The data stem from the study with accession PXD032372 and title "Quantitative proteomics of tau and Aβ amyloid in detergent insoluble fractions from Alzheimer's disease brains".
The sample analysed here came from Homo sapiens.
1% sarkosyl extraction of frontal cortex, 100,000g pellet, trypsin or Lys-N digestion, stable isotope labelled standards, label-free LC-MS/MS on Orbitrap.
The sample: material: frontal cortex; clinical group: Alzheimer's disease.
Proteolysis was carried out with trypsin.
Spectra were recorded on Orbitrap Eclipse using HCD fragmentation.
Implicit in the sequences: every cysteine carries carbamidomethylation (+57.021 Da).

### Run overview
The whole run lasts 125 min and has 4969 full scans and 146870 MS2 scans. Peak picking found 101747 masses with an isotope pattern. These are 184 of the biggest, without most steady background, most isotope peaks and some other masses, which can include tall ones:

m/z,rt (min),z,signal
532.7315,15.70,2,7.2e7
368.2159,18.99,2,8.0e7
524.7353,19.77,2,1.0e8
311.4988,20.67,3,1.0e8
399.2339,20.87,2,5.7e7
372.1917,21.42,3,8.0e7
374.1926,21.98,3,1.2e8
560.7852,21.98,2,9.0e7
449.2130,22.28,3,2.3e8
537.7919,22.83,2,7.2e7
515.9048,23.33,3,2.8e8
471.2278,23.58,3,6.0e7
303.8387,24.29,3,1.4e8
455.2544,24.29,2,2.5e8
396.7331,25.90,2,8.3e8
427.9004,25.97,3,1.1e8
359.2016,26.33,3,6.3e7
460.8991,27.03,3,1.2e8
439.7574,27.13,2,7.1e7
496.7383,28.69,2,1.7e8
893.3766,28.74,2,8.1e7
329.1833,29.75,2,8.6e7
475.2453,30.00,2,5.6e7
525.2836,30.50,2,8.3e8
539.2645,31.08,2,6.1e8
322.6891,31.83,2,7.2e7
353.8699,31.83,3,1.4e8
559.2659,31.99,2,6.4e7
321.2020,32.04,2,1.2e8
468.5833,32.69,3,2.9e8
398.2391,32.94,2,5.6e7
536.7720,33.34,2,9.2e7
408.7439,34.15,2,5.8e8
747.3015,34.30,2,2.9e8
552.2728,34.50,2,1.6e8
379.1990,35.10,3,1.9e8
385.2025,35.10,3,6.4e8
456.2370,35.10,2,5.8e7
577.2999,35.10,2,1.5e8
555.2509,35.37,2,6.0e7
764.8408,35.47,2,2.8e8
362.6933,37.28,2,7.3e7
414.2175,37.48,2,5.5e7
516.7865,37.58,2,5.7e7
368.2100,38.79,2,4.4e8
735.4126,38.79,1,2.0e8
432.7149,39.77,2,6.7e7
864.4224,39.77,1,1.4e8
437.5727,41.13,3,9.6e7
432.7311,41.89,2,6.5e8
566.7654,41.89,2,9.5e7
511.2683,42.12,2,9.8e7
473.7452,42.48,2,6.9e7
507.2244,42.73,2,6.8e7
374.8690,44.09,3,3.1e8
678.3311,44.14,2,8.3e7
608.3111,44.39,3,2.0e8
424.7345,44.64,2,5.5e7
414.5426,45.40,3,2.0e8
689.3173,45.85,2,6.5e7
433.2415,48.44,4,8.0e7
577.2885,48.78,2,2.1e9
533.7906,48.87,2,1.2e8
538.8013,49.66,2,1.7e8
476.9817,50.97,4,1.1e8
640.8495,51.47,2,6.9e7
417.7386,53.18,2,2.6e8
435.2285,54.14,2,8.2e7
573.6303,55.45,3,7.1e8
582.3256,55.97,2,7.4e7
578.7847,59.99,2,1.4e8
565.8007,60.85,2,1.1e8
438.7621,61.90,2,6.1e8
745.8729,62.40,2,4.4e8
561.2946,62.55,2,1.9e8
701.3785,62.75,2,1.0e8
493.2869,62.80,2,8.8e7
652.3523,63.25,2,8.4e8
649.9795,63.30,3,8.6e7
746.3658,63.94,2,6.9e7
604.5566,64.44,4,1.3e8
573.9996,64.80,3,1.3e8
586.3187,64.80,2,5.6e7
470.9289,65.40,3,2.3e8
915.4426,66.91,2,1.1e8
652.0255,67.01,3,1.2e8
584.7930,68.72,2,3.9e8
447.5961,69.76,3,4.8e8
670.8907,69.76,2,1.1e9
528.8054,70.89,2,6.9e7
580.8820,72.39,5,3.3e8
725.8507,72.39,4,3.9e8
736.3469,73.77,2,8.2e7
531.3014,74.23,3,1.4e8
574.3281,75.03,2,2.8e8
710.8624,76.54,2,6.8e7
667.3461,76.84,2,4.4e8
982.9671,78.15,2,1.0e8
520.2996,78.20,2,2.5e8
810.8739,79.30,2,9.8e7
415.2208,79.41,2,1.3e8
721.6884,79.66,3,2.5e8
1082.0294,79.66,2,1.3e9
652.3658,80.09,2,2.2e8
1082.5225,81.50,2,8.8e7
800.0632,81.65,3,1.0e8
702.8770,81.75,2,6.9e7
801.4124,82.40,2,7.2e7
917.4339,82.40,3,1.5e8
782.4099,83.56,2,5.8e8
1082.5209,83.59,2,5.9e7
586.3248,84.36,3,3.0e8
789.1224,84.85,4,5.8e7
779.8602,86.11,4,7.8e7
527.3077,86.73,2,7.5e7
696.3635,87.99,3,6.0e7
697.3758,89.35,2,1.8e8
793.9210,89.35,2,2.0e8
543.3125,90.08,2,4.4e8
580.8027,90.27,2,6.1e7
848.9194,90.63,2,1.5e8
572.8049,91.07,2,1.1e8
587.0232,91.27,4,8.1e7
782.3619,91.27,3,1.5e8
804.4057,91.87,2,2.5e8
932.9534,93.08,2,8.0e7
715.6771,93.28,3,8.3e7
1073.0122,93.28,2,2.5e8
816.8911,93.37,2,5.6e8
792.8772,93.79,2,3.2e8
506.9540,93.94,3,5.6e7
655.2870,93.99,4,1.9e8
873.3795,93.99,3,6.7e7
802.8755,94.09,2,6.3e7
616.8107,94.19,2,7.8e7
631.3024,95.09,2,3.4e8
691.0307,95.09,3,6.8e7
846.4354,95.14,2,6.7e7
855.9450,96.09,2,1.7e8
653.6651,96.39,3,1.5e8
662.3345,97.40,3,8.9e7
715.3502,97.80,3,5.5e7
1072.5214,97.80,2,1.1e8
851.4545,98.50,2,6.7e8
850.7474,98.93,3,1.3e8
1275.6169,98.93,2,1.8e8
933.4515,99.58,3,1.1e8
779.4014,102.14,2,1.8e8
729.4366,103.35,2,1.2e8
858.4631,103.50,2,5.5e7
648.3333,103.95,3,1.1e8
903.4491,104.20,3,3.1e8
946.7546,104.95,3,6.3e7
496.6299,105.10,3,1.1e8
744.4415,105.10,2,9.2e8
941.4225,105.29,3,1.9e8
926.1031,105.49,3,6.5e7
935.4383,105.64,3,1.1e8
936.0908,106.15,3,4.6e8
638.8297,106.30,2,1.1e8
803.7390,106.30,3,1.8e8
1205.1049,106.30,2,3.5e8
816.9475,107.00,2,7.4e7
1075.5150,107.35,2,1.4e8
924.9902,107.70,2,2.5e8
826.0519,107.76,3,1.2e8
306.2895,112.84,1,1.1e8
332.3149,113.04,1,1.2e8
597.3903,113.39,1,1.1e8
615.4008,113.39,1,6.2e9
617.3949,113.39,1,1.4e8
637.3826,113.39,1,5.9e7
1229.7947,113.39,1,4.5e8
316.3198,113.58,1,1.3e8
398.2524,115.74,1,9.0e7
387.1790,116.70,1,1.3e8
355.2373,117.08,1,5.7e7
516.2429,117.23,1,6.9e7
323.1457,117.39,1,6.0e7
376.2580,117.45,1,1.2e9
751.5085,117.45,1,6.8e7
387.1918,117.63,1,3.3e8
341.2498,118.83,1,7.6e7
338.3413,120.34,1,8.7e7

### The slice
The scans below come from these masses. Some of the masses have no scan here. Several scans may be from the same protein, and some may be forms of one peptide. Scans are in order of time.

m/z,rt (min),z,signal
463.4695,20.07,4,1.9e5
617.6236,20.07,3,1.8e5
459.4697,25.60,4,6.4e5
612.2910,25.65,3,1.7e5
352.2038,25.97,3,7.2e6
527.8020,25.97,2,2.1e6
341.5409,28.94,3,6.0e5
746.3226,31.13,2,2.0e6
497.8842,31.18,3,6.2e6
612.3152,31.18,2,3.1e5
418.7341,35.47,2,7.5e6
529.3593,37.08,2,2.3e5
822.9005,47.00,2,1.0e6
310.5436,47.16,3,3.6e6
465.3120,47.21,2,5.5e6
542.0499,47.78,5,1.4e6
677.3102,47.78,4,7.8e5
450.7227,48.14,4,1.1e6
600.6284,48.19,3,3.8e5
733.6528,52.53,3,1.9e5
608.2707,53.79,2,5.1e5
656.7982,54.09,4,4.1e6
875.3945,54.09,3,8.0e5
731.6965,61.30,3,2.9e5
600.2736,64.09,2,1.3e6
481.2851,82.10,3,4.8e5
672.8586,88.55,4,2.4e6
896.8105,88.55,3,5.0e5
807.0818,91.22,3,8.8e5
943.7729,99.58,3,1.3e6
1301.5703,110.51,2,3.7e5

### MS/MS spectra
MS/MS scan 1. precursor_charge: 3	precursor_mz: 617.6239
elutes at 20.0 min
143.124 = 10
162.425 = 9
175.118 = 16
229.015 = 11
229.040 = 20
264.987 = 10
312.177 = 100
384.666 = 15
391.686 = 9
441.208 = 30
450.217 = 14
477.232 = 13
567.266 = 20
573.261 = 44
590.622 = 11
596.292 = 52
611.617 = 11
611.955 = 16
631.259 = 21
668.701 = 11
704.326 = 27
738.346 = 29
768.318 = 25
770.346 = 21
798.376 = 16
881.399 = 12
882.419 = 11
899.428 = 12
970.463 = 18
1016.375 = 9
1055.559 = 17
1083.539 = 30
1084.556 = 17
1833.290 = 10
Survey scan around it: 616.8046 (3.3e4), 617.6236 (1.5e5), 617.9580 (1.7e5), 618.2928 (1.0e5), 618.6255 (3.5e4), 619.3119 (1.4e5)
Ion assignments:
mz,ion
312.177,y2
596.292,parent-CH4SO+++
573.261,b5
1083.539,b10
441.208,y7++
704.326,y12++
768.318,y6
631.259,y5
770.346,b14++
567.266,y5-CH4SO
970.463,b9
175.118,y1
798.376,b7
611.955,parent-NH3+++
384.666,y6++
450.217,b8++
881.399,y7
899.428,b8
611.617,parent-H2O+++
Likeliest peptide: ARDTEPQTALHGM[Oxidation]DHR (99%)

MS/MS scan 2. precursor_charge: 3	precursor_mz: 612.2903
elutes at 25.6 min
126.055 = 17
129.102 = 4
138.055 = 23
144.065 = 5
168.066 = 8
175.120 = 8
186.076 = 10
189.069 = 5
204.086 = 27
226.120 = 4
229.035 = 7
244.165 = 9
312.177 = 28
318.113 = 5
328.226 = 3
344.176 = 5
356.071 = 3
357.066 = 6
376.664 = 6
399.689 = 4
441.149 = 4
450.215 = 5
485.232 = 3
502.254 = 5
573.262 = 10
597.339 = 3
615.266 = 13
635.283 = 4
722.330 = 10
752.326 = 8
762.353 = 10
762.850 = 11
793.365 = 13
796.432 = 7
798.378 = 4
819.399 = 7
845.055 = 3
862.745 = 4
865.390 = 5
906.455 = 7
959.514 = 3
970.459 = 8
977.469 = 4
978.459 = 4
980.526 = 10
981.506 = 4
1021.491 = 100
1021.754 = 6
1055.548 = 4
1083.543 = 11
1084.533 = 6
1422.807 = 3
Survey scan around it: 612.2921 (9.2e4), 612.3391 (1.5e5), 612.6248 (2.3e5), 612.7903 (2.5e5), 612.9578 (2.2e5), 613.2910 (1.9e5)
Compared with scan 1, the neutral mass is about 16.00 Da lighter. Shared peaks include scan 1's b5, b7, b8++, b9, b10, y1 and y2. Shifted by that mass, divided by the ion's charge: that scan's b14++ to 762.353, y5 to 615.266, y6 to 752.326, y6++ to 376.664.
Ion assignments:
mz,ion
312.177,y2
615.266,y5
1083.543,b10
762.850,b14++ isotope
573.262,b5
762.353,b14++
970.459,b9
752.326,y6
175.120,y1
376.664,y6++
450.215,b8++
399.689,b7++
1055.548,a10
798.378,b7
Likeliest peptide: ARDTEPQTALHGMDHR (99%)

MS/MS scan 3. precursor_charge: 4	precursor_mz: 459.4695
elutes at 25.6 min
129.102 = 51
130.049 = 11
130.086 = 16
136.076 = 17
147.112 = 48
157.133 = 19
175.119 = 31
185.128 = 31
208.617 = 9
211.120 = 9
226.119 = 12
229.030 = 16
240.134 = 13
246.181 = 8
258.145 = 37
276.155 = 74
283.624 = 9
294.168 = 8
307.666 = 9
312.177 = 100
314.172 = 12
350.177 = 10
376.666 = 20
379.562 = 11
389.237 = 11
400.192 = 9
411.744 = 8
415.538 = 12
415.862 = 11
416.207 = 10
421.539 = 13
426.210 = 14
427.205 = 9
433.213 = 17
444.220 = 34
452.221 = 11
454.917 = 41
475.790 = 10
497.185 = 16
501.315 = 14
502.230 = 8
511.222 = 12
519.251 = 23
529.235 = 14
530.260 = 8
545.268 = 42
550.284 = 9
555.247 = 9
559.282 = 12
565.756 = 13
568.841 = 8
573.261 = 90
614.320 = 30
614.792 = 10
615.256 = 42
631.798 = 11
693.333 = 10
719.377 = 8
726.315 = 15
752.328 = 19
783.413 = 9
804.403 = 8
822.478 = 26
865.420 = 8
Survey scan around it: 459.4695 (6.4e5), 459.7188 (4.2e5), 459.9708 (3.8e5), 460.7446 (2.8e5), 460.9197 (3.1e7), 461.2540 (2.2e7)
Same neutral mass as scan 2, in a different charge state and at about the same time. Shared peaks include scan 2's b5, y1, y2, y6 and y6++.
Ion assignments:
mz,ion
312.177,y2
573.261,b5
545.268,a5
444.220,b4
175.119,y1
519.251,y9++
376.666,y6++
752.328,y6
433.213,y7++
426.210,b4-H2O
421.539,y11+++
427.205,y3
211.120,b2-NH3
555.247,b5-H2O
294.168,y2-H2O
Likeliest peptide: ARDTEPQTALHGMDHR (99%)

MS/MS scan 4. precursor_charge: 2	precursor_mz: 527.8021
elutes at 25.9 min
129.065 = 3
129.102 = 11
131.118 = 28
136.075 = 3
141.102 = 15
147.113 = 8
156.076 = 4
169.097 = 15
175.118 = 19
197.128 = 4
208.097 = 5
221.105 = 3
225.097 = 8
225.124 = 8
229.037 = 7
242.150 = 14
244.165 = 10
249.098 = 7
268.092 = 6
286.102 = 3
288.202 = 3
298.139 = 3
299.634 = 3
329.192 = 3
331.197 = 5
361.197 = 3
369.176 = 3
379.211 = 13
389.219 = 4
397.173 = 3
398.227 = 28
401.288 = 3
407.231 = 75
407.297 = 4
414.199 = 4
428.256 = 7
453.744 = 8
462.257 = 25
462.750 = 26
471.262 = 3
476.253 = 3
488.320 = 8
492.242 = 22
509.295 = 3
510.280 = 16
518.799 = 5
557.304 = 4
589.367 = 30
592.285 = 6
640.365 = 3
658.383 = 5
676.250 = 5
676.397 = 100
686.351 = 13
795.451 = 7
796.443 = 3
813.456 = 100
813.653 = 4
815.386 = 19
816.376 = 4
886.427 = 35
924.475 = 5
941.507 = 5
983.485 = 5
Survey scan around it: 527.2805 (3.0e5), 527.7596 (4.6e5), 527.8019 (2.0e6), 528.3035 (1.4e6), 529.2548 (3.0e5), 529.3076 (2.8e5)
Ion assignments:
mz,ion
676.397,y6
813.456,y7
407.231,y7++
589.367,y5
398.227,y7-H2O++
462.750,y8-NH3++
462.257,y8-H2O++
175.118,y1
242.150,b2
379.211,b3
225.124,b2-NH3
225.097,int(HS)
488.320,y4
795.451,y7-H2O
518.799,parent-H2O++
658.383,y6-H2O
941.507,y8
471.262,y8++
361.197,b3-H2O
288.202,y2
401.288,y3
Likeliest peptide: LQHSTSILR (99%)
Looks chimeric with: APAEEEVGPR/2 at m/z 527.76, with b2 169.097, y3 329.192, b4 369.176, y5 557.304, y7 815.386, y8 886.427, y9 983.485

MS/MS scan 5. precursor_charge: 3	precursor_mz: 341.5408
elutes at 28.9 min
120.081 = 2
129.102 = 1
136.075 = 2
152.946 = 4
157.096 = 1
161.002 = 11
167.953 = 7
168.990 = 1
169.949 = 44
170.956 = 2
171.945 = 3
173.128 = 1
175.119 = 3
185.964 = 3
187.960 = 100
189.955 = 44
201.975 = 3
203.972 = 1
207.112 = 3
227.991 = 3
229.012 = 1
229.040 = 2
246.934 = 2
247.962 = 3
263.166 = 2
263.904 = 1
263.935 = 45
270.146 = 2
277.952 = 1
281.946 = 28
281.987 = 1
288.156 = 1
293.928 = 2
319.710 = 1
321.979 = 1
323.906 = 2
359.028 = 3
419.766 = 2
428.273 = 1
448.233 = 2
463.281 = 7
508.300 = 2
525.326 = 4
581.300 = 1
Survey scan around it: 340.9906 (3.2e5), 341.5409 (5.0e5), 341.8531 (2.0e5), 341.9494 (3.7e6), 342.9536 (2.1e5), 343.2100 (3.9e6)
Ion assignments:
mz,ion
463.281,y8++
525.326,y4
175.119,y1
419.766,y7++
508.300,y4-NH3
263.166,y4++
157.096,a2
319.710,y5++
428.273,y3
Likeliest peptide: PSSILPPRR (75%)

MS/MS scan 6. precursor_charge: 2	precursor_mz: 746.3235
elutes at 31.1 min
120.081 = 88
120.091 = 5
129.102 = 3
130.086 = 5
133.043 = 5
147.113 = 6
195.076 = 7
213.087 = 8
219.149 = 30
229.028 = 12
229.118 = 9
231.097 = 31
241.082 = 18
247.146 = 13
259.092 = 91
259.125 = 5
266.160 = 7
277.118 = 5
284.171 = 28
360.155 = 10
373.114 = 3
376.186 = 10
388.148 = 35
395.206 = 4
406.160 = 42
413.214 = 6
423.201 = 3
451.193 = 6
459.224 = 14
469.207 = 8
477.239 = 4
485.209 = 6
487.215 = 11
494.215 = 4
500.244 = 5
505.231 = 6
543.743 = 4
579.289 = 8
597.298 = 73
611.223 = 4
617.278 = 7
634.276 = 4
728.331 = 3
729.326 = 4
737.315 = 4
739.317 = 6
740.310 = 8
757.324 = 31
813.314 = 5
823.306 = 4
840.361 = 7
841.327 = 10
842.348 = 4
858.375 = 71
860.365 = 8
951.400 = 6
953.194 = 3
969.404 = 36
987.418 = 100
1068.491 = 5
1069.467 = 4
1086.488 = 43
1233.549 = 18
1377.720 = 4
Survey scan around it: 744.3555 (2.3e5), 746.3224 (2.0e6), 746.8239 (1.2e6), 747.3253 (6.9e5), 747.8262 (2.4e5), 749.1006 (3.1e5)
Ion assignments:
mz,ion
987.418,y8
259.092,b2
120.081,imm F
597.298,y5
858.375,y7
1086.488,y9
406.160,b3
969.404,y8-H2O
388.148,b3-H2O
231.097,a2
757.324,y6
219.149,int(FV-CO)
284.171,y2
241.082,b2-H2O
1233.549,y10
247.146,int(FV)
487.215,b4-H2O
376.186,int(EFV)
229.118,int(VE)
740.310,y6-NH3
579.289,y5-H2O
840.361,y7-H2O
266.160,y2-H2O
617.278,y10++
451.193,int(PSEH)
485.209,y8-H2O++
739.317,y6-H2O
413.214,y3
147.113,y1
505.231,b4
133.043,imm C(cam)
130.086,y1-NH3
500.244,y4
277.118,int(EF)
1069.467,y9-NH3
634.276,b5
494.215,y8++
737.315,parent-H2O++
543.743,y9++
395.206,y3-H2O
129.102,y1-H2O
Likeliest peptide: EEFVETCPSEHK (99%)

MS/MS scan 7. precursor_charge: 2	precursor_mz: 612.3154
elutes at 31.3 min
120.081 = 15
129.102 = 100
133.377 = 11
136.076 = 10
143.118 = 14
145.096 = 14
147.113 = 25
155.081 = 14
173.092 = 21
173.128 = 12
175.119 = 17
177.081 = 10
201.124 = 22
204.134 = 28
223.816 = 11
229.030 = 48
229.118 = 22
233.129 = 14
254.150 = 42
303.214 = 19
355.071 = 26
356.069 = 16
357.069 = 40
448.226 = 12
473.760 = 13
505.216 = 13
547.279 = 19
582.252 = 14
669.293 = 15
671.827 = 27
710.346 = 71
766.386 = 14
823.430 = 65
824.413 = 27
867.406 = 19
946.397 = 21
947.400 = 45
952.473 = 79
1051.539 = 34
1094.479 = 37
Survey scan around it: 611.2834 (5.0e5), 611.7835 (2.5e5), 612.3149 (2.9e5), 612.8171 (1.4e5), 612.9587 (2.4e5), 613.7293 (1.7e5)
Ion assignments:
mz,ion
129.102,y1-H2O
952.473,y7
710.346,y5
823.430,y6
254.150,b3-H2O
1051.539,y8
147.113,y1
173.092,b2
547.279,y4
303.214,y2
155.081,b2-H2O
145.096,a2
136.076,imm Y
Likeliest peptide: ATVELYEDRK (99%)

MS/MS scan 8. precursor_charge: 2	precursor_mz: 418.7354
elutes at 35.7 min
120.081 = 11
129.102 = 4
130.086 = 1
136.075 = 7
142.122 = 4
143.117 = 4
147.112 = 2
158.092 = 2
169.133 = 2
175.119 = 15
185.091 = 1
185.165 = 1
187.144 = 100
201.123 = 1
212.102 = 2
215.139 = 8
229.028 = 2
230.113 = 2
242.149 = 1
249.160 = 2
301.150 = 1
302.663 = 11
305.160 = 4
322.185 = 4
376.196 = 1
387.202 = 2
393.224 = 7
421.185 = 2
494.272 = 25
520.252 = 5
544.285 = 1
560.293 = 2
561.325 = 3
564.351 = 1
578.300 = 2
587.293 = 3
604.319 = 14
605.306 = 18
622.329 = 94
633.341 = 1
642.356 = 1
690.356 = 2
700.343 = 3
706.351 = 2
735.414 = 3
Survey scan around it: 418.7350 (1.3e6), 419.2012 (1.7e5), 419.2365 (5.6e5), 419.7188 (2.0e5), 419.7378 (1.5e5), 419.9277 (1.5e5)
Ion assignments:
mz,ion
187.144,a2
622.329,y5
494.272,y4
605.306,y5-NH3
175.119,y1
604.319,y5-H2O
302.663,y5-H2O++
120.081,imm F
215.139,b2
393.224,y3
322.185,y2
305.160,y2-NH3
735.414,y6
158.092,y1-NH3
230.113,int(QT)
212.102,int(QT-H2O)
376.196,y3-NH3
242.149,int(IQ)
301.150,int(QTA)
Likeliest peptide: TIQTAFR (99%)

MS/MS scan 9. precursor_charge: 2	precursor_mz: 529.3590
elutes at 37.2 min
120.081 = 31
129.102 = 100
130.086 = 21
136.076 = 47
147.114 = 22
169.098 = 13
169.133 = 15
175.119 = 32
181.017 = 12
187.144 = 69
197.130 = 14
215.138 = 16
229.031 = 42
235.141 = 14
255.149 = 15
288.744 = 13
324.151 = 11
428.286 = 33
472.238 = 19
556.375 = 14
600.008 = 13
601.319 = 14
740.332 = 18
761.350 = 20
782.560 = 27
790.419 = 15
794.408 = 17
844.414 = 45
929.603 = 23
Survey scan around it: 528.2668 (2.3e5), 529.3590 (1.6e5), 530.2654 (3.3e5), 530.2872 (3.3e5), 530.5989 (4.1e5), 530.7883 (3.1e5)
Ion assignments:
mz,ion
129.102,y1-H2O
428.286,y4
120.081,imm F
782.560,y7
929.603,y8
147.114,y1
130.086,y1-NH3
556.375,y5
Likeliest peptide: KFILKPAIK (99%)

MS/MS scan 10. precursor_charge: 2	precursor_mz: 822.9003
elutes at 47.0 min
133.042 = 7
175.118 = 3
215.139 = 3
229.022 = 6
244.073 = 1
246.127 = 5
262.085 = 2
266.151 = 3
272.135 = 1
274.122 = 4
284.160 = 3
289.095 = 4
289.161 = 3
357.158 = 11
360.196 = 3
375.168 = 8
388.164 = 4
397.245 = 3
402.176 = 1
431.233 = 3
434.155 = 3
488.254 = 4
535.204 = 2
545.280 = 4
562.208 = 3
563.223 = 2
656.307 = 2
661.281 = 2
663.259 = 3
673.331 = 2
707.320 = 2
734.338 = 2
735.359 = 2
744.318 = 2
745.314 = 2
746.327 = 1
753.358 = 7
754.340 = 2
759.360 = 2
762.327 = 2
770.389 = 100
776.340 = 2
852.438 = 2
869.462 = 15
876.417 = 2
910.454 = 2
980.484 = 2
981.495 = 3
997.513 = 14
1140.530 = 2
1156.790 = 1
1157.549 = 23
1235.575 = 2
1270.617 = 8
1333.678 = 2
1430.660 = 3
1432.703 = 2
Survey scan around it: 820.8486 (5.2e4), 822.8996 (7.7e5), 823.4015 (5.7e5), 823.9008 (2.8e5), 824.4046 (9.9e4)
Ion assignments:
mz,ion
770.389,y7
1157.549,y10
869.462,y8
997.513,y9
357.158,b3-H2O
375.168,b3
1270.617,y11
753.358,y7-NH3
133.042,imm C(cam)
246.127,int(CL-CO)
388.164,int(CQV)
488.254,b4
274.122,int(CL)
289.095,int(CQ)
545.280,y5
1430.660,y12
360.196,y3
562.208,int(CLCQ)
431.233,y4
289.161,y2
215.139,b2
175.118,y1
262.085,int(TC)
1140.530,y10-NH3
673.331,y6
980.484,y9-NH3
776.340,b6
656.307,y6-NH3
852.438,y8-NH3
707.320,y12-NH3++
244.073,int(TC-H2O)
402.176,int(LCQ)
272.135,y2-NH3
Likeliest peptide: ITCLCQVPQNAANR (99%)

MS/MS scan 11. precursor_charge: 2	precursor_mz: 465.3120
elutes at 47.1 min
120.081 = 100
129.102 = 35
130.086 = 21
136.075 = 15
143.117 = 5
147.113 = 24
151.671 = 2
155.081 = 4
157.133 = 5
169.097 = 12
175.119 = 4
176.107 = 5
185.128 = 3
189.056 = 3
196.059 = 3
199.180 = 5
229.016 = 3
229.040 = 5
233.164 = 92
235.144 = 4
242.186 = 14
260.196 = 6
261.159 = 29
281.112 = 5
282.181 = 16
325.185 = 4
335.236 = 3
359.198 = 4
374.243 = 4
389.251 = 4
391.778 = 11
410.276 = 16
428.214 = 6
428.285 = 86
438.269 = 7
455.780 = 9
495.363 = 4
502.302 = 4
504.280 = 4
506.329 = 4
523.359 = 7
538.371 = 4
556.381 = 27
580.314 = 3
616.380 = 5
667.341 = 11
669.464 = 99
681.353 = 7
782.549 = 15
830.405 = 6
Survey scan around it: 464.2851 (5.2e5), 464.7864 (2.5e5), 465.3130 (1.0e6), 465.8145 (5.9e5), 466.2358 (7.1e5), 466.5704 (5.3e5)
Compared with scan 9, this peptide measures about 128.09 Da lighter. The peaks in common include that scan's y1, y4, y5 and y7.
Ion assignments:
mz,ion
120.081,imm F
669.464,y6
233.164,a2
428.285,y4
129.102,y1-H2O
261.159,b2
556.381,y5
147.113,y1
130.086,y1-NH3
282.181,int(PAI)
410.276,y4-H2O
782.549,y7
242.186,y2-H2O
169.097,int(PA)
391.778,y7++
260.196,y2
157.133,int(AI-CO)
374.243,b3
335.236,y6++
185.128,int(AI)
Likeliest peptide: FILKPAIK (99%)

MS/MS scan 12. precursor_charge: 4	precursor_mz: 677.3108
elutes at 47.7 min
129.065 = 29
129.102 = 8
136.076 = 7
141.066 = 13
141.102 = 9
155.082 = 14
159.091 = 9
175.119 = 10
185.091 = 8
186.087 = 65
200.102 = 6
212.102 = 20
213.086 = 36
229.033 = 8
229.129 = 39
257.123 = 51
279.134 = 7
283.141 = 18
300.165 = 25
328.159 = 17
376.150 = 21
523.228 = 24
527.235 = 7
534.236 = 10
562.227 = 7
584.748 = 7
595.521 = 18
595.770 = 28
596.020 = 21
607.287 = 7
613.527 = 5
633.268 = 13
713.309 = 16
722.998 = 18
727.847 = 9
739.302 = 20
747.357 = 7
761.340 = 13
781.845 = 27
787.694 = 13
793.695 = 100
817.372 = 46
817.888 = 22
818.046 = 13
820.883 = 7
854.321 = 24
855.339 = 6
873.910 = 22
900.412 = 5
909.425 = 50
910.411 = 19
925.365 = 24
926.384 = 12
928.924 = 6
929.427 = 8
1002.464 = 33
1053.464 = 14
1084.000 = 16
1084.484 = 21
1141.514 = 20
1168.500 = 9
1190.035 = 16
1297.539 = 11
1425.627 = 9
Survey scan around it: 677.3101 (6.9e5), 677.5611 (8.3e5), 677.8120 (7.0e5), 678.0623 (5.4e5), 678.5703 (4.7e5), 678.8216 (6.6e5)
Ion assignments:
mz,ion
793.695,y20+++
186.087,b3
257.123,b4
909.425,y16++
817.372,y14++
229.129,a4
213.086,int(PD)
1002.464,y17++
129.065,b2
781.845,y13++
300.165,a5
523.228,y4
925.365,y8
854.321,y7
873.910,y15++
376.150,int(PDY)
739.302,y6
1141.514,y19++
722.998,y18+++
328.159,b5
1084.000,y18++
713.309,y12++
1190.035,y20++
1053.464,y9
633.268,int(PDYWA)
761.340,y19+++
1297.539,y11
175.119,y1
159.091,imm W
1425.627,y12
1168.500,y10
185.091,int(PD-CO)
562.227,int(PDYW)
527.235,y9++
584.748,y10++
136.076,imm Y
200.102,int(GAA)
900.412,y16-H2O++
Likeliest peptide: AGGAAPDYWALAHKEDKADTDTSCR (99%)

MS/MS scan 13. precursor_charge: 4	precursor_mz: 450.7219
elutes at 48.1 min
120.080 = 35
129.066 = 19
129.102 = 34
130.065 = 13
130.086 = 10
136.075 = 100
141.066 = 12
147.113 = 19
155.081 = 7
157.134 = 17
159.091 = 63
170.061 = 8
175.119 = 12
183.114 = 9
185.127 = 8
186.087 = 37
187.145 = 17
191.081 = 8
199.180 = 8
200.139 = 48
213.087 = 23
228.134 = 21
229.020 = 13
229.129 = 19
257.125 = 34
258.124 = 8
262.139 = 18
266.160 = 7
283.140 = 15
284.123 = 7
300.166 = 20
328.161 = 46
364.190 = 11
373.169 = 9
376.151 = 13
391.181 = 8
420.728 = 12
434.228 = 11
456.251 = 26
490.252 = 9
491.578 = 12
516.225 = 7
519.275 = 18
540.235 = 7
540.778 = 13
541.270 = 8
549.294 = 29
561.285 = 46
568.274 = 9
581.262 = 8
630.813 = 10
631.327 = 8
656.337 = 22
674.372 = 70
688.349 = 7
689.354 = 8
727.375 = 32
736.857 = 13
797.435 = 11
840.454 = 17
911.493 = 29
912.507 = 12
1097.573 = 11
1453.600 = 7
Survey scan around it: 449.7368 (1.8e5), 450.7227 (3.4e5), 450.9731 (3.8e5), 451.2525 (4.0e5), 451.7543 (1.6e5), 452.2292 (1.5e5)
Against scan 12, this peptide measures about 906.36 Da lighter. Shared peaks include scan 12's b2, b3, b4 and b5. Moved by the same mass, divided by the ion's charge: that scan's y9 to 147.113 (y1 here), y10 to 262.139 (y2 here), y11 to 391.181 (y3 here), y12 to 519.275 (y4 here), y14++ to 364.190 (y6++ here).
Ion assignments:
mz,ion
136.075,imm Y
159.091,imm W
328.161,b5
186.087,b3
129.102,y1-H2O
257.125,b4
727.375,y6
549.294,y9++
911.493,y8
456.251,y8++
213.087,int(PD)
656.337,y5
300.166,a5
129.066,b2
229.129,a4
147.113,y1
262.139,y2
519.275,y4
157.134,int(AL-CO)
840.454,y7
540.778,y9-NH3++
376.151,int(PDY)
736.857,y12++
491.578,y12+++
420.728,y7++
364.190,y6++
1097.573,y9
130.086,y1-NH3
630.813,y10++
373.169,y3-H2O
258.124,int(WA)
185.127,int(AL)
391.181,y3
540.235,b7
284.123,int(APD)
266.160,int(HK)
Likeliest peptide: AGGAAPDYWALAHKEDK (99%)

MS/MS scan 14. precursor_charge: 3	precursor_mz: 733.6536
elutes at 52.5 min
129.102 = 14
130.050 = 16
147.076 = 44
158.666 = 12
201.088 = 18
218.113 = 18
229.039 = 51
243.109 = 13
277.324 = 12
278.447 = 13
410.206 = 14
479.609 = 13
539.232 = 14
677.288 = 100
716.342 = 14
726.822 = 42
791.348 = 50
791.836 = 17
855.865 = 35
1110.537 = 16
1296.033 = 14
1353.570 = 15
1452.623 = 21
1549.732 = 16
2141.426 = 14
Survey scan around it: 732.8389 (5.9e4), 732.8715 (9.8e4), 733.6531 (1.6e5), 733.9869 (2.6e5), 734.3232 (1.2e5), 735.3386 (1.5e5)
Ion assignments:
mz,ion
677.288,b11++
791.348,b13++
147.076,y1
726.822,b12++
855.865,b14++
1452.623,b12
201.088,y2-NH3
218.113,y2
130.050,y1-NH3
1353.570,b11
539.232,b9++
Likeliest peptide: RPSPHDEEEFEVEEAAEAQ (90%)

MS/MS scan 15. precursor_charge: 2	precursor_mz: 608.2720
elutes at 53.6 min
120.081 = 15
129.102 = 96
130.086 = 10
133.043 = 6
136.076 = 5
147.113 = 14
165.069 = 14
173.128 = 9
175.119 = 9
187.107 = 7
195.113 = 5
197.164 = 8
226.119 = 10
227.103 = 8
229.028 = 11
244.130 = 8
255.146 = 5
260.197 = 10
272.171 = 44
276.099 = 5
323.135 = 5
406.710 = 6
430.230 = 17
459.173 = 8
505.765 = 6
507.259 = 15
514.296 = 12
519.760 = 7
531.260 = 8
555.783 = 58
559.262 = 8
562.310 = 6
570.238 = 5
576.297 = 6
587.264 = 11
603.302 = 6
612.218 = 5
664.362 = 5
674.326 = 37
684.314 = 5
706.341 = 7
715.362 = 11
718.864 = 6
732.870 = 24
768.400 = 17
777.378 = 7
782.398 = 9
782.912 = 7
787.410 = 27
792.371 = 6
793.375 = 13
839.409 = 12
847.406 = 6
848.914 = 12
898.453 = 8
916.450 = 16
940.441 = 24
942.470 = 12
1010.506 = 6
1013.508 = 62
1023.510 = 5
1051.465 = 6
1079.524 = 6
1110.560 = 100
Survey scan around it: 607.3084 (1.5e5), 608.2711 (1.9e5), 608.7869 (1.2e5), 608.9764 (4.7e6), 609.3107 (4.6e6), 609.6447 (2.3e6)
Ion assignments:
mz,ion
129.102,y1-H2O
940.441,y8
430.230,y4
120.081,imm F
147.113,y1
793.375,y7
130.086,y1-NH3
706.341,y6
1051.465,y9-NH3
276.099,b2
Likeliest peptide: M[Oxidation]QFSFEGPEK (90%)
Looks chimeric with: KLDDDKPPEICLEPR/3 at m/z 608.98, with y1 175.119, y2 272.171, y4 514.296, b5 587.264, y5 674.326, b6 715.362, y6 787.410, y7 916.450, y8 1013.508, y9 1110.560

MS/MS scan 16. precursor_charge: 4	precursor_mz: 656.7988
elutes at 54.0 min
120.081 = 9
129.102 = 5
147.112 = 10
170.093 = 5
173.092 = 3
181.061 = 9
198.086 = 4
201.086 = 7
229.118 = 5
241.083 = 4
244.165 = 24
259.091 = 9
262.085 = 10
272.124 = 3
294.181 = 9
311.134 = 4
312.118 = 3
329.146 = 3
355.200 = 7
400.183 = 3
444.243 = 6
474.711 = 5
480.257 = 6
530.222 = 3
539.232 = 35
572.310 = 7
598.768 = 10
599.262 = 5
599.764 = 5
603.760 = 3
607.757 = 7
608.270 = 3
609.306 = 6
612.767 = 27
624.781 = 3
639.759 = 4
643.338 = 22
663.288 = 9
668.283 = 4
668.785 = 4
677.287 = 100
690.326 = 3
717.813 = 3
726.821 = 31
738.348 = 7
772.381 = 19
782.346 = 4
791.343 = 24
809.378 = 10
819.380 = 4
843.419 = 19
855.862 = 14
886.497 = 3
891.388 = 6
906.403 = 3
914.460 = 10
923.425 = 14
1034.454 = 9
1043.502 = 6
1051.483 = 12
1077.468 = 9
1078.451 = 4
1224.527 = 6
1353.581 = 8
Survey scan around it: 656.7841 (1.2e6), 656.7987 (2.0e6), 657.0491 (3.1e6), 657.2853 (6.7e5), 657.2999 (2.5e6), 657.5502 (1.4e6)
Compared with scan 14, this peptide measures about 425.23 Da heavier. Recurring here: that scan's b9++, b11, b11++, b12++, b13++ and b14++. Shifted by that mass: that scan's y1 to 572.310 (y5 here), y2 to 643.338 (y6 here).
Ion assignments:
mz,ion
677.287,b11++
539.232,b9++
726.821,b12++
612.767,b10++
244.165,y2
791.343,b13++
643.338,y6
843.419,y8
772.381,y7
855.862,b14++
914.460,y9
147.112,y1
259.091,int(EE)
1077.468,b9
120.081,imm F
1353.581,b11
201.086,int(EA)
355.200,y3-H2O
572.310,y5
1043.502,y10
444.243,y4
891.388,b15++
1224.527,b10
129.102,y1-H2O
229.118,int(EV)
474.711,b8++
668.785,b11-NH3++
241.083,int(EE-H2O)
819.380,b7
311.134,int(EAQ-H2O)
782.346,b13-H2O++
668.283,b11-H2O++
717.813,b12-H2O++
400.183,int(AEAQ)
603.760,b10-H2O++
173.092,int(EA-CO)
530.222,b9-H2O++
329.146,int(EAQ)
690.326,b6
272.124,int(EAA)
Likeliest peptide: RPSPHDEEEFEVEEAAEAQAEPK (99%)
Looks chimeric with: NM[Oxidation]QNAEEWFK/2 at m/z 656.78, with b2 262.085, y2 294.181, y3 480.257, y4 609.306, y5 738.348, y6 809.378, y7 923.425, y8 1051.483

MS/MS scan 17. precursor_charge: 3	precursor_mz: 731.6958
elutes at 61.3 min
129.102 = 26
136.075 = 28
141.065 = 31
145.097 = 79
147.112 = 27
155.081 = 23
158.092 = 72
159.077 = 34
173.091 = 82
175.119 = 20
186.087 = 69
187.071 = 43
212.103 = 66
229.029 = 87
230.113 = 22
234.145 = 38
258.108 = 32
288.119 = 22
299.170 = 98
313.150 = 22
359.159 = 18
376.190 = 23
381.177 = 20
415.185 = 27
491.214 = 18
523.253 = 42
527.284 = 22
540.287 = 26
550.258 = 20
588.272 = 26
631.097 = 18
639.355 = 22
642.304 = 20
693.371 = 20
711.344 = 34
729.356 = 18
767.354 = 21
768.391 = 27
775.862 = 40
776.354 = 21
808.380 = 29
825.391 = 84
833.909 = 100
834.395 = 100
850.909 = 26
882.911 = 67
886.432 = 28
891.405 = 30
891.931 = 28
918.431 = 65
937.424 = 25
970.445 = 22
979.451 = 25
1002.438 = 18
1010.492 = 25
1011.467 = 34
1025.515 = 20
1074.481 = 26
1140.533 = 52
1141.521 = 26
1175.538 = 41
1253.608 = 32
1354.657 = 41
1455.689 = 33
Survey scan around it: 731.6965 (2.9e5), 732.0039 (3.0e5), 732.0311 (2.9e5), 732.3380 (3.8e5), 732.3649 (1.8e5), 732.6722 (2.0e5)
Ion assignments:
mz,ion
833.909,y14++
299.170,b3
825.391,y14-NH3++
158.092,a2
186.087,b2
882.911,y15-NH3++
1140.533,y9
523.253,y4-NH3
1354.657,y11
1455.689,y12
1253.608,y10
891.405,y15++
768.391,y6
147.112,y1
129.102,y1-H2O
540.287,y4
376.190,y6-NH3++
313.150,int(PNT)
527.284,b5
639.355,y5
642.304,int(PNTTLD)
1025.515,y8
Likeliest peptide: NALLDPNTTLDQEEVQQHK (99%)
Looks chimeric with: ATGEADVEFVTHEDAVAAM[Oxidation]SK/3 at m/z 732.00, with b2 173.091, b3 230.113, y2 234.145, y3 381.177, y8 808.380, y9 937.424, y10 1074.481, y11 1175.538

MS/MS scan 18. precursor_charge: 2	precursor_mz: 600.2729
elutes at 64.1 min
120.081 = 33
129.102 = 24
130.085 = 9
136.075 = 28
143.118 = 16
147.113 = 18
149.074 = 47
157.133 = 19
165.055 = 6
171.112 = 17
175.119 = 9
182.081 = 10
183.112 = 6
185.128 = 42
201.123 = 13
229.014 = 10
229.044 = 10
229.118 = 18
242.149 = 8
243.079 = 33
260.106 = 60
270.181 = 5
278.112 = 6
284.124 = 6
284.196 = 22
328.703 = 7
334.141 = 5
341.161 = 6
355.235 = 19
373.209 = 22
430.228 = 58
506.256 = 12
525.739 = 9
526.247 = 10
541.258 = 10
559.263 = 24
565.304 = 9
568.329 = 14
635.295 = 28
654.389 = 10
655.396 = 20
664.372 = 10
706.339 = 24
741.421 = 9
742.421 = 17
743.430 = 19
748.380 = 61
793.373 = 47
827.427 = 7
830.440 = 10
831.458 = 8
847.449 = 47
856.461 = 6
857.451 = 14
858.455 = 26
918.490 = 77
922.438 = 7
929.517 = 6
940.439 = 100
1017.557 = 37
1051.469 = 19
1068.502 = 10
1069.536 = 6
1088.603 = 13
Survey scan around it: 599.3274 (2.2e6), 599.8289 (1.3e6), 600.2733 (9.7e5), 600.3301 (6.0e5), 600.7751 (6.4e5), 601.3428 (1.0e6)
Relative to scan 15, this peptide measures about 16.00 Da lighter. Shared peaks include that scan's y1, y4, y6, y7 and y8. Shifted by that mass: that scan's b2 to 260.106.
Ion assignments:
mz,ion
940.439,y8
260.106,b2
430.228,y4
793.373,y7
243.079,b2-NH3
120.081,imm F
706.339,y6
129.102,y1-H2O
373.209,y3
1051.469,y9-NH3
147.113,y1
541.258,y5-H2O
1068.502,y9
130.085,y1-NH3
922.438,y8-H2O
284.124,int(EGP)
334.141,int(FEG)
Likeliest peptide: MQFSFEGPEK (99%)

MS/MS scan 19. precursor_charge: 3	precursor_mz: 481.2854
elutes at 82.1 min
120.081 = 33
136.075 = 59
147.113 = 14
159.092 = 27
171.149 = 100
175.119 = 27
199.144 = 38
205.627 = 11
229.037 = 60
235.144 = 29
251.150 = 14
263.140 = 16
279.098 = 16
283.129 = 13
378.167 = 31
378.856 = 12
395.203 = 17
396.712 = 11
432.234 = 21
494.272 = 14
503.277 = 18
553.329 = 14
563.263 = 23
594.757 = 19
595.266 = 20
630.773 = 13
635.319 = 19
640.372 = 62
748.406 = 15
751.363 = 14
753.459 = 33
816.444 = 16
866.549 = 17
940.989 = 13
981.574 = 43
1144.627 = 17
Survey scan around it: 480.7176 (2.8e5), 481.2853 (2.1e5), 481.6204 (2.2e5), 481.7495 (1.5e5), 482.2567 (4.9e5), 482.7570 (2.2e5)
Ion assignments:
mz,ion
171.149,a2
640.372,y6
136.075,imm Y
981.574,y9
199.144,b2
753.459,y7
378.167,int(VYD)
235.144,int(VY-CO)
866.549,y8
395.203,int(LSGH)
1144.627,y10
263.140,int(VY)
279.098,int(YD)
251.150,int(HI)
147.113,y1
Likeliest peptide: VVVYDLLSGHIVK (99%)

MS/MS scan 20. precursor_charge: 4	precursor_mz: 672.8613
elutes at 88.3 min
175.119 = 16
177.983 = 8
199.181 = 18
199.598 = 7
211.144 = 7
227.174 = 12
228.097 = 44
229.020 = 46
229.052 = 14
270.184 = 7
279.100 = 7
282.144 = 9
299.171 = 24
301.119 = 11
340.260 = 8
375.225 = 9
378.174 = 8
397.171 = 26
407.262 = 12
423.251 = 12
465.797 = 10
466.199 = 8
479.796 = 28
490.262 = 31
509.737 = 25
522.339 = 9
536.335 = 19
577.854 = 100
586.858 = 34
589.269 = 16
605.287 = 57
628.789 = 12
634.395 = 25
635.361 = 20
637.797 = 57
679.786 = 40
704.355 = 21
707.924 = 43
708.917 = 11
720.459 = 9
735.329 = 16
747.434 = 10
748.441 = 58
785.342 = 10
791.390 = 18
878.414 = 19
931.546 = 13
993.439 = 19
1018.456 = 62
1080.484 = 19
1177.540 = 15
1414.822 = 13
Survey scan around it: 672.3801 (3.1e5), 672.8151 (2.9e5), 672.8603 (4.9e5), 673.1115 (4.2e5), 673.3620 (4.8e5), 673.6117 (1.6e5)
Ion assignments:
mz,ion
577.854,b10-H2O++
748.441,b6
637.797,y12++
605.287,y5
707.924,b12++
586.858,b10++
490.262,y4
479.796,b8++
397.171,int(PPSD)
634.395,b11-H2O++
704.355,y6
635.361,b5
993.439,y9
1080.484,y10
536.335,b9++
878.414,y8
199.181,int(LL-CO)
791.390,y7
589.269,y11++
175.119,y1
1177.540,y11
1414.822,b12
423.251,b7++
227.174,int(LL)
628.789,y12-H2O++
747.434,b13-H2O++
282.144,int(PPS)
211.144,int(LP)
Likeliest peptide: LRVEHLPLLTIEPPSDSSVDLSDR (99%)

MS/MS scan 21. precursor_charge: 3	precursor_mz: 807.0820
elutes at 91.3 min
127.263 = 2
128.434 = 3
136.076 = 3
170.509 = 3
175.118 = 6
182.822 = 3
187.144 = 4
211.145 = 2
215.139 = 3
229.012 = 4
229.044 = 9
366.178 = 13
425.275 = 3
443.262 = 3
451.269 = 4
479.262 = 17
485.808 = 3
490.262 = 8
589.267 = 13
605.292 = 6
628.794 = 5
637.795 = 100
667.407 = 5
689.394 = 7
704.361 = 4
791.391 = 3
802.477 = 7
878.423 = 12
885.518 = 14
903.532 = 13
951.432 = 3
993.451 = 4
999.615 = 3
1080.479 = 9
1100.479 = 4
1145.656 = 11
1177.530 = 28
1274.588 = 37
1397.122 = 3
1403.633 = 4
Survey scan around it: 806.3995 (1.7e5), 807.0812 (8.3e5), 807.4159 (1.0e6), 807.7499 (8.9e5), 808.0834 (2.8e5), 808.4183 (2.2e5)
Against scan 20, the neutral mass is about 269.19 Da lighter. The peaks in common include scan 20's y6, y7, y8, y9, y10, y11, y11++ and y12++. Shifted by that mass: scan 20's b5 to 366.178 (b3 here).
Ion assignments:
mz,ion
637.795,y12++
1274.588,y12
1177.530,y11
479.262,b4
885.518,b8-H2O
903.532,b8
589.267,y11++
366.178,b3
878.423,y8
1145.656,b10
1080.479,y10
490.262,y4
689.394,b6
802.477,b7
175.118,y1
605.292,y5
667.407,int(PLLTIE)
628.794,y12-H2O++
451.269,a4
187.144,int(LT-CO)
704.361,y6
993.451,y9
1403.633,y13
791.391,y7
425.275,int(PLLT)
443.262,b8-H2O++
215.139,int(LT)
211.145,int(LP)
Likeliest peptide: VEHLPLLTIEPPSDSSVDLSDR (99%)

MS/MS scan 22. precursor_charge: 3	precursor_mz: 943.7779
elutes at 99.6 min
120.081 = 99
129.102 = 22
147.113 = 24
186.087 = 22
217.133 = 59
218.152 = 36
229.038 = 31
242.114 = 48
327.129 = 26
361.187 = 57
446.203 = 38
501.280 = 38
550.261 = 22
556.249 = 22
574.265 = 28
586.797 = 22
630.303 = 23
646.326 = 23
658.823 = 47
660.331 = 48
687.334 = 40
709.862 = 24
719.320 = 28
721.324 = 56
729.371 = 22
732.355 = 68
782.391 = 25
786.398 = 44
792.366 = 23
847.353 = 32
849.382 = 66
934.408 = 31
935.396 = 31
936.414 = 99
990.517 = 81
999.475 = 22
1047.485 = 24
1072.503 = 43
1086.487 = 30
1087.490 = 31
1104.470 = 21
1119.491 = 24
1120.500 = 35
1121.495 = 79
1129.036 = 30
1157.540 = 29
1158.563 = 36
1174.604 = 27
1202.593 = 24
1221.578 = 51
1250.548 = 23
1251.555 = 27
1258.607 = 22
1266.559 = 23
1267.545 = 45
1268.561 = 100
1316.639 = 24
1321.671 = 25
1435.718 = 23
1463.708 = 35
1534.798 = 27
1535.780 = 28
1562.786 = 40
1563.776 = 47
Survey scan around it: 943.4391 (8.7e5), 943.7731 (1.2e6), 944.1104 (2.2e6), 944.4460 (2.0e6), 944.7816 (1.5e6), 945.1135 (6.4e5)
Ion assignments:
mz,ion
1072.503,b10
1129.036,y23++
1119.491,b22-NH3++
1316.639,b12
147.113,y1
129.102,y1-H2O
550.261,y11++
Likeliest peptide: ASEWVQQVSGLMDGKGGGKDVSAQATGK + a potassium ion in place of a proton (+37.956 Da) (site open) (40%)

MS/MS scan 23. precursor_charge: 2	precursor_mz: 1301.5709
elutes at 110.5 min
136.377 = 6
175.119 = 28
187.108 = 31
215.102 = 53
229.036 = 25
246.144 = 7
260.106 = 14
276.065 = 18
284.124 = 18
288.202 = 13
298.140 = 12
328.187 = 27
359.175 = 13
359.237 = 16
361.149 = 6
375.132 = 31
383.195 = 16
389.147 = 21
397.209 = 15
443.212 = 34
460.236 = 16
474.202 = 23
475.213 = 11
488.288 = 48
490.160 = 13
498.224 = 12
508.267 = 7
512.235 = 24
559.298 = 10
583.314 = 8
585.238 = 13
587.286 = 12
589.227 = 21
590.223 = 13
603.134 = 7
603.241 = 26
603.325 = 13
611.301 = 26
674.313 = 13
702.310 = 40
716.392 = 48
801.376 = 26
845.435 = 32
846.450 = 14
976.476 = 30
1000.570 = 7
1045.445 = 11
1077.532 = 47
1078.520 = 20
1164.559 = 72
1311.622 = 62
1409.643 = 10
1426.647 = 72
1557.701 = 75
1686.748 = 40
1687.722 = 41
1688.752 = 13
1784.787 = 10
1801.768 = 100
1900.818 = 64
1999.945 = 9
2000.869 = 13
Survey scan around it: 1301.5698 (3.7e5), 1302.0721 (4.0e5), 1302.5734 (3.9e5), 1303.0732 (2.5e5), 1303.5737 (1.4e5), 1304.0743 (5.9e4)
Ion assignments:
mz,ion
1801.768,y15
1557.701,y13
1164.559,y10
1426.647,y12
1900.818,y16
1311.622,y11
215.102,b2
488.288,y4
716.392,y6
1077.532,y9
702.310,b6
1686.748,y14
443.212,b4
845.435,y7
187.108,a2
375.132,int(DCV)
976.476,y8
175.119,y1
328.187,b3
603.241,b5
801.376,b7
474.202,int(DCVV)
389.147,int(LDC)
276.065,int(DC)
359.237,y3
260.106,int(CV)
585.238,b5-H2O
288.202,y2
359.175,int(CVV)
674.313,a6
1045.445,b9
1409.643,y12-NH3
Likeliest peptide: DVLDCVVDEMDFSTMELDEALR (99%)

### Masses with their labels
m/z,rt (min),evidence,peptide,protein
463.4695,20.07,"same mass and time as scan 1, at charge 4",ARDTEPQTALHGM[Oxidation]DHR,IQSEC1
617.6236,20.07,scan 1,ARDTEPQTALHGM[Oxidation]DHR,IQSEC1
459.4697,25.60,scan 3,ARDTEPQTALHGMDHR,IQSEC1
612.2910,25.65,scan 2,ARDTEPQTALHGMDHR,IQSEC1
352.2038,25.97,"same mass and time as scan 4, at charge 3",LQHSTSILR,IQSEC1
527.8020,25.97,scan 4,LQHSTSILR,IQSEC1
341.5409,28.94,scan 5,PSSILPPRR (uncertain),"MAP2, if the peptide is right"
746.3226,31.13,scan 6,EEFVETCPSEHK,MAP2
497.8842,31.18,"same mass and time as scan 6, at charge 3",EEFVETCPSEHK,MAP2
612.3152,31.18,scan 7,ATVELYEDRK,PDK3
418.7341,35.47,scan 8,TIQTAFR,IQSEC1 (or a close relative)
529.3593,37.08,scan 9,KFILKPAIK,MAP2
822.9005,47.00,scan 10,ITCLCQVPQNAANR,AARS1
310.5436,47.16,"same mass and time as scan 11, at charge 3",FILKPAIK,MAP2
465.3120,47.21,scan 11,FILKPAIK,MAP2
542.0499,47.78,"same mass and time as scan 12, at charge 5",AGGAAPDYWALAHKEDKADTDTSCR,IQSEC1
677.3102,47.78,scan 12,AGGAAPDYWALAHKEDKADTDTSCR,IQSEC1
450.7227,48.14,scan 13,AGGAAPDYWALAHKEDK,IQSEC1
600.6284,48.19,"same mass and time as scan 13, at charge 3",AGGAAPDYWALAHKEDK,IQSEC1
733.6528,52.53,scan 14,RPSPHDEEEFEVEEAAEAQ,MAP2
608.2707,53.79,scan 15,M[Oxidation]QFSFEGPEK,IQSEC1
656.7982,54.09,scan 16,RPSPHDEEEFEVEEAAEAQAEPK,MAP2
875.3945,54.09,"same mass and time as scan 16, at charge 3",RPSPHDEEEFEVEEAAEAQAEPK,MAP2
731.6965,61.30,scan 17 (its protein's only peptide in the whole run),NALLDPNTTLDQEEVQQHK,FOXJ3 (rests on one peptide)
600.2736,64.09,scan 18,MQFSFEGPEK,IQSEC1
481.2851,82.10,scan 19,VVVYDLLSGHIVK,DCAF11
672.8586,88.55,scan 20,LRVEHLPLLTIEPPSDSSVDLSDR,IQSEC1
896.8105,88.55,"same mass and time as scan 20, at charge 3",LRVEHLPLLTIEPPSDSSVDLSDR,IQSEC1
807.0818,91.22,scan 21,VEHLPLLTIEPPSDSSVDLSDR,IQSEC1
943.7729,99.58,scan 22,"ASEWVQQVSGLMDGKGGGKDVSAQATGK plus a potassium ion in place of a proton (+37.956 Da), site not determined (only a guess)","AARS1, if the peptide is right"
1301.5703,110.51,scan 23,DVLDCVVDEMDFSTMELDEALR,IQSEC1

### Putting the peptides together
- Scans 1, 2, 3, 4, 8, 12, 13, 15, 18, 20, 21 and 23: 9 peptides of IQ motif and SEC7 domain-containing protein 1 (IQSEC1, Q6DN90). These scans cover residues 84-92, 140-146, 177-186, 276-291, 336-360, 372-395 and 588-609 of its 963 residues. 1 of the peptides could also come from a close relative.
- Scans 6, 9, 11, 14 and 16: 5 peptides of Microtubule-associated protein 2 (MAP2, P11137). These scans cover residues 1267-1278, 1322-1344 and 1484-1492 of its 1827 residues. Scan 5 may belong here too.